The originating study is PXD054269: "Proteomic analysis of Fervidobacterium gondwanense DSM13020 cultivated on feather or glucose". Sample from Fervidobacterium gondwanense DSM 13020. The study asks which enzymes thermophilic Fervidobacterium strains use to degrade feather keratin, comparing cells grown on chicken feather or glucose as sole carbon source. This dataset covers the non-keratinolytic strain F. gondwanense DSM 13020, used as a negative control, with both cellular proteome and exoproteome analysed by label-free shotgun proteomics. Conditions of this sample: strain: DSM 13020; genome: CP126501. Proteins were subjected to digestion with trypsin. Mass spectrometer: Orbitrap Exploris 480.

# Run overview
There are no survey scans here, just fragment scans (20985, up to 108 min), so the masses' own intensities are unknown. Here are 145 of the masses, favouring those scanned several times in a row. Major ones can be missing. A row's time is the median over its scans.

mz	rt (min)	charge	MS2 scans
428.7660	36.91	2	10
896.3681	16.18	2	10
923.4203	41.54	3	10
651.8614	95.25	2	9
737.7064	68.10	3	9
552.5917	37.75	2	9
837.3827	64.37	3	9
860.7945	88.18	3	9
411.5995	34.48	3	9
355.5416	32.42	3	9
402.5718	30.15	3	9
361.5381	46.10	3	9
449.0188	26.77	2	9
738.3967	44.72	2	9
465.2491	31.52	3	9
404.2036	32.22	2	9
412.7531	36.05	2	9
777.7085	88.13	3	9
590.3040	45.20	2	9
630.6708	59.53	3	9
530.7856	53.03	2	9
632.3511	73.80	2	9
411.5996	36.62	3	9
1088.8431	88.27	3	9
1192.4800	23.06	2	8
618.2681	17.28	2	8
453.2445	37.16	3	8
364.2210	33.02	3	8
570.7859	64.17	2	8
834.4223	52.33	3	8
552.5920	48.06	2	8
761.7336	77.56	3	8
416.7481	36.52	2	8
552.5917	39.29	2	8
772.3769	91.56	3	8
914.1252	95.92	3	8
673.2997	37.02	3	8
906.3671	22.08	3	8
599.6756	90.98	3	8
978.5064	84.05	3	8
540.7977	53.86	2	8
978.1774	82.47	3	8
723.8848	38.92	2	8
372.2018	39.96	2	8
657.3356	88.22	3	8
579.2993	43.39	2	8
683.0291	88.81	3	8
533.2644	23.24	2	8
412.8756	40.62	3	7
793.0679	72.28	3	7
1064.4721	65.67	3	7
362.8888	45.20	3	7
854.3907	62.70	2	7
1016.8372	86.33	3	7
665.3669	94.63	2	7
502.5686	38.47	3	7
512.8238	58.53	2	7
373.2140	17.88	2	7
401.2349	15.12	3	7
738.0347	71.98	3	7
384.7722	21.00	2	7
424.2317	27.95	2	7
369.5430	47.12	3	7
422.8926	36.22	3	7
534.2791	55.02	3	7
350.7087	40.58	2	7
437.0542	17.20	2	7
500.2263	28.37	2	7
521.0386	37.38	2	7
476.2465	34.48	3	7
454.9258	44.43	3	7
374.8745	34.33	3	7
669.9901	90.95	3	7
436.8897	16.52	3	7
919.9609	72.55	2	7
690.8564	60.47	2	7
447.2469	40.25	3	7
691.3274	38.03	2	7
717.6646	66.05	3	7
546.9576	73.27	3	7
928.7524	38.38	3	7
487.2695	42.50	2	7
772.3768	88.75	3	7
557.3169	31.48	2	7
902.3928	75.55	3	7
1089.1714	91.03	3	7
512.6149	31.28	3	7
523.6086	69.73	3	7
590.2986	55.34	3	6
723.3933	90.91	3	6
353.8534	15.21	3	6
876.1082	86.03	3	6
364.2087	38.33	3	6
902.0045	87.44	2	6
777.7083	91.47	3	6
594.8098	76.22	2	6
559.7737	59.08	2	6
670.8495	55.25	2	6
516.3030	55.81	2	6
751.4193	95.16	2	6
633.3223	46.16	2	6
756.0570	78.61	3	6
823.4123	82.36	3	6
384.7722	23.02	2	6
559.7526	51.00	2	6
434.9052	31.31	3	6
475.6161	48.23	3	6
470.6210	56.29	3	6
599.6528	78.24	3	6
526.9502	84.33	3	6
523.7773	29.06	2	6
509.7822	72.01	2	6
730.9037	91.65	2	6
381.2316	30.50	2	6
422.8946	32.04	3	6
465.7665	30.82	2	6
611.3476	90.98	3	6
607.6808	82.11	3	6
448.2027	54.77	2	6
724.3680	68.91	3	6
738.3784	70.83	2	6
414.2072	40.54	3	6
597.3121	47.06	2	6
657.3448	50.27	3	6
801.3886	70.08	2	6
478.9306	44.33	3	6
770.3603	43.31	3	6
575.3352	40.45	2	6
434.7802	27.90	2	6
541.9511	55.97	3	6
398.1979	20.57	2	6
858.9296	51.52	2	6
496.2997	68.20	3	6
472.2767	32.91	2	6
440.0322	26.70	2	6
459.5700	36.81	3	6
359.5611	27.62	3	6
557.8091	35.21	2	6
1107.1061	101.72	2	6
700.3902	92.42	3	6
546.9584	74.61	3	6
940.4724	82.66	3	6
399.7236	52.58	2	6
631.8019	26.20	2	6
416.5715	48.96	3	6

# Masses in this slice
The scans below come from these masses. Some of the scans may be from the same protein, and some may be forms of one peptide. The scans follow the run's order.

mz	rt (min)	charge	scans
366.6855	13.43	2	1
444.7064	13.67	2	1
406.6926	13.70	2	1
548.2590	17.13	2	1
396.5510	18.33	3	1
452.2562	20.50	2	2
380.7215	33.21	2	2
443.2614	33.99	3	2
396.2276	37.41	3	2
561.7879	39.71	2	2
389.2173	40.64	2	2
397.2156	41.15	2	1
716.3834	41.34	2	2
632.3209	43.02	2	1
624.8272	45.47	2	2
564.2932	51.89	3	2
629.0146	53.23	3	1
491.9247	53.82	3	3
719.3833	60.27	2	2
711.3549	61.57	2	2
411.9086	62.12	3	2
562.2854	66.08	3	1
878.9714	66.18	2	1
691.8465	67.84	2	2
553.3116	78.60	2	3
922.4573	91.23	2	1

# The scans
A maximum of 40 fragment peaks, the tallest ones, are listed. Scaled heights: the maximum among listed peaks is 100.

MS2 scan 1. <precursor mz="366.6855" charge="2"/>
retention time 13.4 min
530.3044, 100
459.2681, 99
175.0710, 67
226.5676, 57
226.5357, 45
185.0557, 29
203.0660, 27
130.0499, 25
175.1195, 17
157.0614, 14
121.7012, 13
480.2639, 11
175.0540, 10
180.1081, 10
Top hit: DSAGNLR
Confidence in the match: very likely, 95%
Source protein: Ig-like domain-containing protein (SAMN02745226_01889, A0A1M7TDV6)
Assignments: a2 175.07 | y1 175.12 | b2-H2O 185.06 | b2 203.07 | y4 459.27 | y5 530.30

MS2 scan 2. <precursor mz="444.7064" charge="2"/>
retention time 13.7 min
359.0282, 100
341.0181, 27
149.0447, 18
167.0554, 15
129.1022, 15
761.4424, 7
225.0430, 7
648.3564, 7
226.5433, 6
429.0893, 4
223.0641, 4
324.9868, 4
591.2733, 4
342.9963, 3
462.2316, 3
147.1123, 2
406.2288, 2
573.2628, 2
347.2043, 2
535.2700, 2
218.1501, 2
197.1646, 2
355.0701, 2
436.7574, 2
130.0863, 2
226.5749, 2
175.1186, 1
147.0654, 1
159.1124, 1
Top hit: no confident match

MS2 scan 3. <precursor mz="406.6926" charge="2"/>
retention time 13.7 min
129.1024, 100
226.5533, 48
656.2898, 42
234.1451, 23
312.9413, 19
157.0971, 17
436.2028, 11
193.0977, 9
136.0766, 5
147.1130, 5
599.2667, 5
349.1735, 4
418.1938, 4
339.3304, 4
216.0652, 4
Top hit: GVGYSDSK
Confidence in the match: near certain, 99%
Source protein: Ig-like domain-containing protein (SAMN02745226_01889, A0A1M7TDV6)
Assignments: a2 129.10 | imm(Y) 136.08 | y1 147.11 | b2 157.10 | y2 234.15 | y3 349.17 | y4-H2O 418.19 | y4 436.20 | y5 599.27 | y6 656.29

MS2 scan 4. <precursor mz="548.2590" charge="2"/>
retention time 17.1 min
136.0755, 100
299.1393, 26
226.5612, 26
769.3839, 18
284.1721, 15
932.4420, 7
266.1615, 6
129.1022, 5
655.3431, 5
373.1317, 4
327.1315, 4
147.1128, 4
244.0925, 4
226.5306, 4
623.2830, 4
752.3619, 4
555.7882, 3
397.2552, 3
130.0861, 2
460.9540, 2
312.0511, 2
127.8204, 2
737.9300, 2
Top hit: YYNEEIHK
Confidence in the match: near certain, 99%
Source protein: Polyamine aminopropyltransferase (speE, A0A1M7SWV7)
Assignments: y1-H2O 129.10 | y1-NH3 130.09 | imm(Y) 136.08 | y1 147.11 | internal-NE 244.09 | y2-H2O 266.16 | y2 284.17 | a2 299.14 | b2 327.13 | y3 397.26 | y5 655.34 | y6-NH3 752.36 | y6 769.38 | y7 932.44

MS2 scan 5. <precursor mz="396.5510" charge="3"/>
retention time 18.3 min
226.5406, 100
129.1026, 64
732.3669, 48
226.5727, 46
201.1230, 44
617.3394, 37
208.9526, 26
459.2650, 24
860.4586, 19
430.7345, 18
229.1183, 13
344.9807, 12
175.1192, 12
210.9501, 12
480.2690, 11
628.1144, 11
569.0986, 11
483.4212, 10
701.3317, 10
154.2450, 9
Top hit: VEVKDSAGNLR
Confidence in the match: near certain, 99%
Source protein: Ig-like domain-containing protein (SAMN02745226_01889, A0A1M7TDV6)
Assignments: y1 175.12 | a2 201.12 | b2 229.12 | y8++ 430.73 | y4 459.27 | y9++ 480.27 | y6 617.34 | y7 732.37 | y8 860.46

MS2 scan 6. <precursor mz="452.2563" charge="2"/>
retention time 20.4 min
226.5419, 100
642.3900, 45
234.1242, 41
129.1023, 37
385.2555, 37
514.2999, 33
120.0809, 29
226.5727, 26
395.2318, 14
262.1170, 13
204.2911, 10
Top hit: NFKEPLR
Confidence in the match: near certain, 99%
Source protein: Polyamine aminopropyltransferase (speE, A0A1M7SWV7)
Assignments: imm(F) 120.08 | a2 234.12 | b2 262.12 | y3 385.26 | y6++ 395.23 | y4 514.30 | y5 642.39

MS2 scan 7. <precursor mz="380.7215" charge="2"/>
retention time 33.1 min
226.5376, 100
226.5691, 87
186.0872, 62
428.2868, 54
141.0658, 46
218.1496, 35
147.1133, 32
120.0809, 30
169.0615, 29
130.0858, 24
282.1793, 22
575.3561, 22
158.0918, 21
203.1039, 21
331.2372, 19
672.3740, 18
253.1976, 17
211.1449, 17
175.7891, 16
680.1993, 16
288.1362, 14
Top hit: ANFPLAK
Confidence in the match: near certain, 99%
Source protein: Polyamine aminopropyltransferase (speE, A0A1M7SWV7)
Assignments: imm(F) 120.08 | y1-NH3 130.09 | y1 147.11 | a2 158.09 | b2-NH3 169.06 | b2 186.09 | internal-PL 211.14 | y2 218.15 | internal-PLA 282.18 | y3 331.24 | y4 428.29 | y5 575.36 | y6-NH3 672.37

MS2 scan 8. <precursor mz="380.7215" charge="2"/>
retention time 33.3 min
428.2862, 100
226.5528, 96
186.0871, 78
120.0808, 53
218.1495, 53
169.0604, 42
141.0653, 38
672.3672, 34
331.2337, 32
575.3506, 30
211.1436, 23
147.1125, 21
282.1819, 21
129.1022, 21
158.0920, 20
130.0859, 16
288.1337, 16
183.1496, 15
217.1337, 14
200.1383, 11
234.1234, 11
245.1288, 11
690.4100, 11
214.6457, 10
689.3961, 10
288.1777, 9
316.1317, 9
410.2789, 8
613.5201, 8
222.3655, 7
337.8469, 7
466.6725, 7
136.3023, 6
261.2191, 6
Same precursor as scan 7 and at about the same time. Recurring here: that scan's b2, y1, y2, y3, y4 and y5.
Top hit: ANFPLAK
Confidence in the match: near certain, 99%
Source protein: Polyamine aminopropyltransferase (speE, A0A1M7SWV7)
Assignments: imm(F) 120.08 | y1-H2O 129.10 | y1-NH3 130.09 | y1 147.11 | a2 158.09 | b2-NH3 169.06 | internal-PL-CO 183.15 | b2 186.09 | y2-H2O 200.14 | internal-PL 211.14 | y4++ 214.65 | internal-FP-CO 217.13 | y2 218.15 | internal-FP 245.13 | internal-PLA 282.18 | y5++ 288.18 | b3-NH3 316.13 | y3 331.23 | y4 428.29 | y5 575.35 | y6-NH3 672.37 | y6 689.40

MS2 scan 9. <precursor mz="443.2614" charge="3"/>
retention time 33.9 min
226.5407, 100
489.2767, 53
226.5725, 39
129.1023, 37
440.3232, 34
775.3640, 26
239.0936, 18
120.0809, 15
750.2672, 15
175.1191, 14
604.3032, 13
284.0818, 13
Top hit: KVLVIGGGDGGSIR
Confidence in the match: very likely, 90%
Source protein: Polyamine aminopropyltransferase (speE, A0A1M7SWV7)
Assignments: y1 175.12 | b4 440.32 | y5 489.28 | y6 604.30 | y9 775.36

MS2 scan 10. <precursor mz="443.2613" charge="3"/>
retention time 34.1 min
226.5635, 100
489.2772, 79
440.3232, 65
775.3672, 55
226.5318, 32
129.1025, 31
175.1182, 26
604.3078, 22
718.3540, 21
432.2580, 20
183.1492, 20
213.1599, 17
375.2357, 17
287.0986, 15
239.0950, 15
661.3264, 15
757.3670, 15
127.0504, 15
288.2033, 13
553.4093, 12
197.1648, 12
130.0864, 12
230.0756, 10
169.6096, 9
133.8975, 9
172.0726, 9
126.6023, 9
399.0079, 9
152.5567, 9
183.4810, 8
Same precursor as scan 9 and at about the same time. Shared peaks include scan 9's b4, y1, y5, y6 and y9.
Top hit: KVLVIGGGDGGSIR
Confidence in the match: near certain, 99%
Source protein: Polyamine aminopropyltransferase (speE, A0A1M7SWV7)
Assignments: internal-GGG 172.07 | y1 175.12 | internal-VL 213.16 | internal-GGD 230.08 | internal-GGGD 287.10 | y2 288.20 | y3 375.24 | y4 432.26 | b4 440.32 | y5 489.28 | b5 553.41 | y6 604.31 | y7 661.33 | y8 718.35 | y9-H2O 757.37 | y9 775.37

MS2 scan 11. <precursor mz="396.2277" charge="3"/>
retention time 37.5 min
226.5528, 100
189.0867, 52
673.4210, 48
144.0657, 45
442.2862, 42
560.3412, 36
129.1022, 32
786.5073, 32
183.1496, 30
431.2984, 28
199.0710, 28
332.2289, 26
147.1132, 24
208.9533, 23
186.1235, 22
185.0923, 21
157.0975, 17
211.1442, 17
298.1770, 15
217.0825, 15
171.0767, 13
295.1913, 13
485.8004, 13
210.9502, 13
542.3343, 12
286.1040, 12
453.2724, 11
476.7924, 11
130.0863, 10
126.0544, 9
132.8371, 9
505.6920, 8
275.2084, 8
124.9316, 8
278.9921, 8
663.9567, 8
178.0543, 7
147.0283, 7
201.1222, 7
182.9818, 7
Top hit: DTSPLLEVGKK
Confidence in the match: near certain, 99%
Source protein: Ig-like domain-containing protein (SAMN02745226_01889, A0A1M7TDV6)
Assignments: y1-H2O 129.10 | y1-NH3 130.09 | y1 147.11 | internal-VG 157.10 | internal-PL-CO 183.15 | internal-SP 185.09 | internal-GK 186.12 | a2 189.09 | b2-H2O 199.07 | internal-PL 211.14 | b2 217.08 | y2 275.21 | b3-H2O 286.10 | y8+++ 295.19 | internal-SPL 298.18 | y3 332.23 | y4 431.30 | y8++ 442.29 | internal-PLLE 453.27 | y9-H2O++ 476.79 | y9++ 485.80 | y5-H2O 542.33 | y5 560.34 | y6 673.42 | y7 786.51

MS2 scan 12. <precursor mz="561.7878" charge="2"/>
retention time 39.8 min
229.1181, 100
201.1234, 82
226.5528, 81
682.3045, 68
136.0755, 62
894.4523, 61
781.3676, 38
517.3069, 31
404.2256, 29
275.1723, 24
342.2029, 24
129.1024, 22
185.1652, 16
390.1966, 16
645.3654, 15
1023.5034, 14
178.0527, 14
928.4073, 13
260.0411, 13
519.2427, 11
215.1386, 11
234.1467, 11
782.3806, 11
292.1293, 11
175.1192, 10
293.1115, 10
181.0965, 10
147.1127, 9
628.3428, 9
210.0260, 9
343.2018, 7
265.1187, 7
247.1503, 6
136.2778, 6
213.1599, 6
Top hit: VELVYEDGAK
Confidence in the match: near certain, 99%
Source protein: Polyamine aminopropyltransferase (speE, A0A1M7SWV7)
Assignments: y1-H2O 129.10 | imm(Y) 136.08 | y1 147.11 | internal-LV-CO 185.17 | a2 201.12 | internal-LV 213.16 | b2 229.12 | internal-YE-CO 265.12 | y3 275.17 | internal-YE 293.11 | b3 342.20 | y4 390.20 | y5 519.24 | y6 682.30 | y7 781.37 | y8 894.45 | y9 1023.50

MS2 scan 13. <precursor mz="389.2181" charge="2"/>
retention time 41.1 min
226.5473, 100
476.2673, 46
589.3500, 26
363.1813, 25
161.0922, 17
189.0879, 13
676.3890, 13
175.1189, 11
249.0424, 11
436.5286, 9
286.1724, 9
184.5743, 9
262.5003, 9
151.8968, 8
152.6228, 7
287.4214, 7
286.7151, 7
Top hit: TSILGMR
Confidence in the match: near certain, 99%
Source protein: Ig-like domain-containing protein (SAMN02745226_01889, A0A1M7TDV6)
Assignments: a2 161.09 | y1 175.12 | b2 189.09 | y3 363.18 | y4 476.27 | y5 589.35 | y6 676.39

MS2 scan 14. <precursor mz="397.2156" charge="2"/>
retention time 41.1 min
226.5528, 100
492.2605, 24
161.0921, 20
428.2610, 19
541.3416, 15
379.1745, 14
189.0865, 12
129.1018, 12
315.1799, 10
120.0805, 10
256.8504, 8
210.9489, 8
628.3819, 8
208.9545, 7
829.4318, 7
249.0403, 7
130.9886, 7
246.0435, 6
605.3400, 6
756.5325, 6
Relative to scan 13, the neutral mass is about 16.00 Da heavier. Shared peaks include scan 13's b2. Moved by the same mass: that scan's y3 to 379.17, y4 to 492.26, y5 to 605.34.
Top hit: TSILGM(ox)R
Confidence in the match: near certain, 98%
Source protein: Ig-like domain-containing protein (SAMN02745226_01889, A0A1M7TDV6)
Assignments: a2 161.09 | b2 189.09 | y3-CH4SO 315.18 | y3 379.17 | y4-CH4SO 428.26 | y4 492.26 | y5-CH4SO 541.34 | y5 605.34 | y6-CH4SO 628.38

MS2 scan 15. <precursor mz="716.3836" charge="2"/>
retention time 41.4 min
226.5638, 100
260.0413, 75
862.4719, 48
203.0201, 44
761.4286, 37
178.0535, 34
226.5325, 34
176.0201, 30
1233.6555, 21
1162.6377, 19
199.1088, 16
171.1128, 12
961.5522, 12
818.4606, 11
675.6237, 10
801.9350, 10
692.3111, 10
Top hit: TPASNVTPYVVQR
Confidence in the match: very likely, 90%
Source protein: Ig-like domain-containing protein (SAMN02745226_01889, A0A1M7TDV6)
Assignments: a2 171.11 | b2 199.11 | y6 761.43 | y7 862.47 | y8 961.55 | y10 1162.64 | y11 1233.66

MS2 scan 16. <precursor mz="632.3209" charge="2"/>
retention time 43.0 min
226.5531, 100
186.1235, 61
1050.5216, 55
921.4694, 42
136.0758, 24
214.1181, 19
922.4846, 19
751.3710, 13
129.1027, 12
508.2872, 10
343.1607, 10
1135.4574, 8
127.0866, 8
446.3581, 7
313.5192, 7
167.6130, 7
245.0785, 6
Top hit: NVEGLNEAVYR
Confidence in the match: very likely, 90%
Source protein: SagB-type dehydrogenase domain-containing protein (SAMN02745226_01944, A0A1M7TFL5)
Assignments: imm(Y) 136.08 | a2 186.12 | b2 214.12 | b3 343.16 | y4 508.29 | y6 751.37 | y8 921.47 | y9 1050.52

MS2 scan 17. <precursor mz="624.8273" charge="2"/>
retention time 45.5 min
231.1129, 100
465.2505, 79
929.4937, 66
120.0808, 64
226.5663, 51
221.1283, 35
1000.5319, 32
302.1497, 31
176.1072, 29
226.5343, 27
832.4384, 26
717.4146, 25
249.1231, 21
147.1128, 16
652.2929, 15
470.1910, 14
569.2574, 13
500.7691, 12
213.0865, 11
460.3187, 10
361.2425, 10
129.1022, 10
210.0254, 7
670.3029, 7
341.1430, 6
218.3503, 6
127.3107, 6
Top hit: FTAPDQEVTIK
Confidence in the match: near certain, 99%
Source protein: Ig-like domain-containing protein (SAMN02745226_01889, A0A1M7TDV6)
Assignments: imm(F) 120.08 | y1-H2O 129.10 | y1 147.11 | internal-PD 213.09 | a2 221.13 | b2-H2O 231.11 | b2 249.12 | b3-H2O 302.15 | internal-PDQ 341.14 | y3 361.24 | y8++ 465.25 | internal-PDQE 470.19 | y9++ 500.77 | internal-PDQEV 569.26 | internal-PDQEVT 670.30 | y6 717.41 | y7 832.44 | y8 929.49 | y9 1000.53

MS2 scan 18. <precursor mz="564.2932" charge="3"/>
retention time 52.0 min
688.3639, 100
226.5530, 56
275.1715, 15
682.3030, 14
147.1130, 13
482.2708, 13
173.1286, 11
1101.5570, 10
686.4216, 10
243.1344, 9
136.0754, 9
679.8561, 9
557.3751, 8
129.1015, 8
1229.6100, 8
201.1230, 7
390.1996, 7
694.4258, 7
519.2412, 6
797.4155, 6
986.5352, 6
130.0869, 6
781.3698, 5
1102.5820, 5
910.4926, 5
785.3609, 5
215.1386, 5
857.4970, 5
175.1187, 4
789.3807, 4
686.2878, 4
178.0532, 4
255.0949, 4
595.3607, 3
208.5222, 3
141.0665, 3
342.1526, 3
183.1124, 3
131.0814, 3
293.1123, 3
Relative to scan 12, the neutral mass is about 568.30 Da heavier. The peaks in common include that scan's y1, y3, y4, y5, y6 and y7. Moved by the same mass: that scan's b2 to 797.42 (b7 here), b3 to 910.49 (b8 here).
Top hit: LSDPRVELVYEDGAK
Confidence in the match: near certain, 99%
Source protein: Polyamine aminopropyltransferase (speE, A0A1M7SWV7)
Assignments: y1-H2O 129.10 | y1-NH3 130.09 | imm(Y) 136.08 | y1 147.11 | a2 173.13 | b2-H2O 183.11 | b2 201.12 | internal-EL-CO 215.14 | internal-EL 243.13 | y3 275.17 | internal-YE 293.11 | y4 390.20 | internal-PRVE 482.27 | y5 519.24 | y12-NH3++ 679.86 | y6 682.30 | y12++ 688.36 | internal-PRVELV 694.43 | y7 781.37 | b7 797.42 | b8 910.49

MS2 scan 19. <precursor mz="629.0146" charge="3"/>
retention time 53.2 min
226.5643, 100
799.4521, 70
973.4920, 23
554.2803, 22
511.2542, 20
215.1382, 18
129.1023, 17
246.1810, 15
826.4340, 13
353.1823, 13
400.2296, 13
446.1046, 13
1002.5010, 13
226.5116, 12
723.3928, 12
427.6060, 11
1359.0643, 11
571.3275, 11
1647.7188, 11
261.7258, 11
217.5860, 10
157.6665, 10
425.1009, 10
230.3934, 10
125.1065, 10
Top hit: KATAAQTATEIPIEVDVK
Confidence in the match: toss-up, 60%
Source protein: Ig-like domain-containing protein (SAMN02745226_01889, A0A1M7TDV6), if the peptide is right
Assignments: y1-H2O 129.10 | y2 246.18 | y7++ 400.23 | internal-PIEVD 554.28 | y7 799.45 | b9-H2O 826.43 | b10 973.49

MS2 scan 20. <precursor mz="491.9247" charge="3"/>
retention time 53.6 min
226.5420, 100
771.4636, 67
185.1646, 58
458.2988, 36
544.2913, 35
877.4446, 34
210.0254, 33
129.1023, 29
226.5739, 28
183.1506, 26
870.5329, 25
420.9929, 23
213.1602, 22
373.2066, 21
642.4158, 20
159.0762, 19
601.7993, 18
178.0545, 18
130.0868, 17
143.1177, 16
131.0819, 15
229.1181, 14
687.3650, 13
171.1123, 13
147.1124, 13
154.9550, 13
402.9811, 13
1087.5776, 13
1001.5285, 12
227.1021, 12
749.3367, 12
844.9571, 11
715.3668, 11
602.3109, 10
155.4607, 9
Top hit: TGIDPIKDFNPEK
Confidence in the match: near certain, 99%
Source protein: Polyamine aminopropyltransferase (speE, A0A1M7SWV7)
Assignments: y1-H2O 129.10 | y1-NH3 130.09 | a2 131.08 | y1 147.11 | b2 159.08 | y3 373.21 | y9++ 544.29 | y10++ 601.80 | y6 749.34 | y7 877.44 | y9 1087.58

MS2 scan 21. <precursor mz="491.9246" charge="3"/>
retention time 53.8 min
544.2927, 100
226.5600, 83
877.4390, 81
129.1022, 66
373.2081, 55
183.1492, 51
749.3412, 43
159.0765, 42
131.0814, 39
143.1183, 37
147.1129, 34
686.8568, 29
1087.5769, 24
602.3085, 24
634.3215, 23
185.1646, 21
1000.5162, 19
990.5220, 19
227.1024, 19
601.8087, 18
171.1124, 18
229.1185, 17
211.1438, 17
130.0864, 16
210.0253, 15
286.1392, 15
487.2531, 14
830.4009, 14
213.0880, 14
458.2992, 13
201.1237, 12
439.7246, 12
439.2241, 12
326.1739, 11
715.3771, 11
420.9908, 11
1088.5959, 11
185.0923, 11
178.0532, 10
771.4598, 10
Same precursor as scan 20 and at about the same time. Shared peaks include that scan's b2, y1, y3, y6, y7, y9, y9++ and y10++.
Top hit: TGIDPIKDFNPEK
Confidence in the match: near certain, 99%
Source protein: Polyamine aminopropyltransferase (speE, A0A1M7SWV7)
Assignments: y1-H2O 129.10 | y1-NH3 130.09 | a2 131.08 | internal-GI-CO 143.12 | y1 147.11 | b2 159.08 | internal-GI 171.11 | internal-PI-CO 183.15 | internal-DP-CO 185.09 | internal-ID-CO 201.12 | internal-PI 211.14 | internal-DP 213.09 | internal-PE 227.10 | internal-ID 229.12 | internal-GID 286.14 | internal-IDP 326.17 | y3 373.21 | y7++ 439.22 | y7++ 13C 439.72 | y4 487.25 | y9++ 544.29 | y10++ 601.81 | y10++ 13C 602.31 | y5 634.32 | y12++ 686.86 | internal-PIKDFN 715.38 | y6 749.34 | y7 877.44 | y8 990.52 | y9 1087.58

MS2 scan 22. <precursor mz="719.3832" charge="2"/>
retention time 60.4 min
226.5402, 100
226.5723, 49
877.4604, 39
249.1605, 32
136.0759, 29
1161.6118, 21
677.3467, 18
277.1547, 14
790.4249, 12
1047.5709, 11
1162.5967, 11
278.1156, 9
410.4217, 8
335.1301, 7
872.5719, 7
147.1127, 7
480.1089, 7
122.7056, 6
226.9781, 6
Top hit: IYNGLSLTDSNLK
Confidence in the match: near certain, 99%
Source protein: Ig-like domain-containing protein (SAMN02745226_01889, A0A1M7TDV6)
Assignments: imm(Y) 136.08 | y1 147.11 | a2 249.16 | b2 277.15 | internal-YN 278.12 | y6 677.35 | y7 790.42 | y8 877.46 | y10 1047.57 | y11 1161.61

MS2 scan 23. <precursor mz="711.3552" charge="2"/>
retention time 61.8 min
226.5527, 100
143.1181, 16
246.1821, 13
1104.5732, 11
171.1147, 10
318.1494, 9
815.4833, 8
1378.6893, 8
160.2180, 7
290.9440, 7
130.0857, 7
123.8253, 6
Top hit: AVM(ox)C(cam)EIDELVVK
Confidence in the match: very likely, 90%
Source protein: Polyamine aminopropyltransferase (speE, A0A1M7SWV7)
Assignments: y1-NH3 130.09 | a2 143.12 | b2 171.11 | y2 246.18 | b3 318.15 | y7 815.48 | y9 1104.57

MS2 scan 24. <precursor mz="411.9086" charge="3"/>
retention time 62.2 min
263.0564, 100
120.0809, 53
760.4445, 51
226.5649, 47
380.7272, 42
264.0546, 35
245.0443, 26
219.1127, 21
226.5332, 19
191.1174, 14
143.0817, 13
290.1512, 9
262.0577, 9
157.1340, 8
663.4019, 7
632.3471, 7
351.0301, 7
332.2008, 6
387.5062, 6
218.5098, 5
Top hit: AAFALPNFVRK
Confidence in the match: very likely, 90%
Source protein: Polyamine aminopropyltransferase (speE, A0A1M7SWV7)
Assignments: imm(F) 120.08 | b2 143.08 | b3 290.15 | y5++ 332.20 | y6++ 380.73 | y5 663.40 | y6 760.44

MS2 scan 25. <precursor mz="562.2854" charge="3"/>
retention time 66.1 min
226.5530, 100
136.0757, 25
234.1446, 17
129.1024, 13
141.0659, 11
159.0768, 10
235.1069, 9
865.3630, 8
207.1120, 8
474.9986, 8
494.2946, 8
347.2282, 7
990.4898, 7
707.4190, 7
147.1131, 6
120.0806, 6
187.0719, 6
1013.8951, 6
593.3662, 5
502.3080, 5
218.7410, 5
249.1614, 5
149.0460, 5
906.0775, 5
Top hit: ADEEKEYLNVFISK
Confidence in the match: near certain, 99%
Source protein: Ig-like domain-containing protein (SAMN02745226_01889, A0A1M7TDV6)
Assignments: imm(F) 120.08 | y1-H2O 129.10 | imm(Y) 136.08 | y1 147.11 | a2 159.08 | b2 187.07 | y2 234.14 | y3 347.23 | y4 494.29 | y5 593.37 | y6 707.42 | b7 865.36

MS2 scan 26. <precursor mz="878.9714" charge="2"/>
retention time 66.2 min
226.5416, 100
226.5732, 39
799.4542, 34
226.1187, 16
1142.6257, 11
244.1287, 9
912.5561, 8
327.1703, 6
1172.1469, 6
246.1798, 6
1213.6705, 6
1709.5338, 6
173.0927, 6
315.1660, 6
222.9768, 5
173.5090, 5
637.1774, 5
Top hit: ATAAQTATEIPIEVDVK
Confidence in the match: near certain, 99%
Source protein: Ig-like domain-containing protein (SAMN02745226_01889, A0A1M7TDV6)
Assignments: b2 173.09 | b3-H2O 226.12 | b3 244.13 | y2 246.18 | b4 315.17 | y7 799.45 | y8 912.56 | y10 1142.63 | y11 1213.67

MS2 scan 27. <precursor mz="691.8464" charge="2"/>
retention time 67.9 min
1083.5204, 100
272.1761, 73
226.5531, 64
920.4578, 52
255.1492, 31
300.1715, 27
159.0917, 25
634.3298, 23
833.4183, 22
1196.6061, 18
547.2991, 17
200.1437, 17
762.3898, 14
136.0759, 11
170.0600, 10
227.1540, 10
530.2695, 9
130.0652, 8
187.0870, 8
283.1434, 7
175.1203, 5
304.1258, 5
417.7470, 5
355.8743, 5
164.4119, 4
Top hit: WLYSAQSPFQR
Confidence in the match: near certain, 99%
Source protein: Polyamine aminopropyltransferase (speE, A0A1M7SWV7)
Assignments: imm(Y) 136.08 | imm(W) 159.09 | y1 175.12 | a2 272.18 | b2 300.17 | y4-NH3 530.27 | y4 547.30 | y5 634.33 | y6 762.39 | y7 833.42 | y8 920.46 | y9 1083.52 | y10 1196.61

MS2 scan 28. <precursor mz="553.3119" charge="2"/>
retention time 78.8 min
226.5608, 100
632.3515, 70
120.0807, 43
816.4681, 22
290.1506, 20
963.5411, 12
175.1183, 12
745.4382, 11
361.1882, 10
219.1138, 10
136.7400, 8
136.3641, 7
Top hit: AAFALPNFVR
Confidence in the match: near certain, 99%
Source protein: Polyamine aminopropyltransferase (speE, A0A1M7SWV7)
Assignments: imm(F) 120.08 | y1 175.12 | internal-AF 219.11 | b3 290.15 | b4 361.19 | y5 632.35 | y6 745.44 | y7 816.47 | y8 963.54

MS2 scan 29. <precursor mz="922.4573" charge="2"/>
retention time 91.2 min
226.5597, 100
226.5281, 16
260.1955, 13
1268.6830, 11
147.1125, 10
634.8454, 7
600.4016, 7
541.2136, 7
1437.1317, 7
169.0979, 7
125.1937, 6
Top hit: (pyro)-QYVSDPDNNLDQIVLK
Confidence in the match: very likely, 90%
Source protein: Ig-like domain-containing protein (SAMN02745226_01889, A0A1M7TDV6)
Assignments: y1 147.11 | y2 260.20 | y5 600.40 | y11++ 634.85 | y11 1268.68

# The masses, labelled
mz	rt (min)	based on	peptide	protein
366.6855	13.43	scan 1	DSAGNLR	Ig-like domain-containing protein (A0A1M7TDV6)
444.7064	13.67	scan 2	unknown	-
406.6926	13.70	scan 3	GVGYSDSK	Ig-like domain-containing protein (A0A1M7TDV6)
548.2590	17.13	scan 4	YYNEEIHK	speE
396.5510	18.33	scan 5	VEVKDSAGNLR	Ig-like domain-containing protein (A0A1M7TDV6)
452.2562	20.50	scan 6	NFKEPLR	speE
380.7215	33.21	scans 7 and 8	ANFPLAK	speE
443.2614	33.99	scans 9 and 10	KVLVIGGGDGGSIR	speE
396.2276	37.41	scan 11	DTSPLLEVGKK	Ig-like domain-containing protein (A0A1M7TDV6)
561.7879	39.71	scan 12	VELVYEDGAK	speE
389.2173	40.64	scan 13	TSILGMR	Ig-like domain-containing protein (A0A1M7TDV6)
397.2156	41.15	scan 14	TSILGM(ox)R	Ig-like domain-containing protein (A0A1M7TDV6)
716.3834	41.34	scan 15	TPASNVTPYVVQR	Ig-like domain-containing protein (A0A1M7TDV6)
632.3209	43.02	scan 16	NVEGLNEAVYR	SagB-type dehydrogenase domain-containing protein (A0A1M7TFL5)
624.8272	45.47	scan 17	FTAPDQEVTIK	Ig-like domain-containing protein (A0A1M7TDV6)
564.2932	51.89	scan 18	LSDPRVELVYEDGAK	speE
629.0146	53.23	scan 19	KATAAQTATEIPIEVDVK (uncertain)	Ig-like domain-containing protein (A0A1M7TDV6), if the peptide is right
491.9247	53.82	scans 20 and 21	TGIDPIKDFNPEK	speE
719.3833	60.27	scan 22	IYNGLSLTDSNLK	Ig-like domain-containing protein (A0A1M7TDV6)
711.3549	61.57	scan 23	AVM(ox)C(cam)EIDELVVK	speE
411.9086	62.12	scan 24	AAFALPNFVRK	speE
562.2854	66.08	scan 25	ADEEKEYLNVFISK	Ig-like domain-containing protein (A0A1M7TDV6)
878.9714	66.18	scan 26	ATAAQTATEIPIEVDVK	Ig-like domain-containing protein (A0A1M7TDV6)
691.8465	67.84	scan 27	WLYSAQSPFQR	speE
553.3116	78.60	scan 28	AAFALPNFVR	speE
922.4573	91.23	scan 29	(pyro)-QYVSDPDNNLDQIVLK	Ig-like domain-containing protein (A0A1M7TDV6)

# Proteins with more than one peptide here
- Scans 1, 3, 5, 11, 13, 14, 15, 17, 22, 25, 26 and 29: 11 peptides of Ig-like domain-containing protein (SAMN02745226_01889, A0A1M7TDV6). These scans cover residues 55-70, 224-242, 251-264, 270-276, 292-308, 412-424, 525-535, 636-646 and 694-706 of its 742 residues. Scan 19 may belong here too.
- Scans 4, 6, 7, 8, 9, 10, 12, 18, 20, 21, 23, 24, 27 and 28: 11 peptides of Polyamine aminopropyltransferase (speE, A0A1M7SWV7). These scans cover residues 32-42, 88-101, 112-123, 136-150, 219-225, 247-259 and 262-287 of its 292 residues.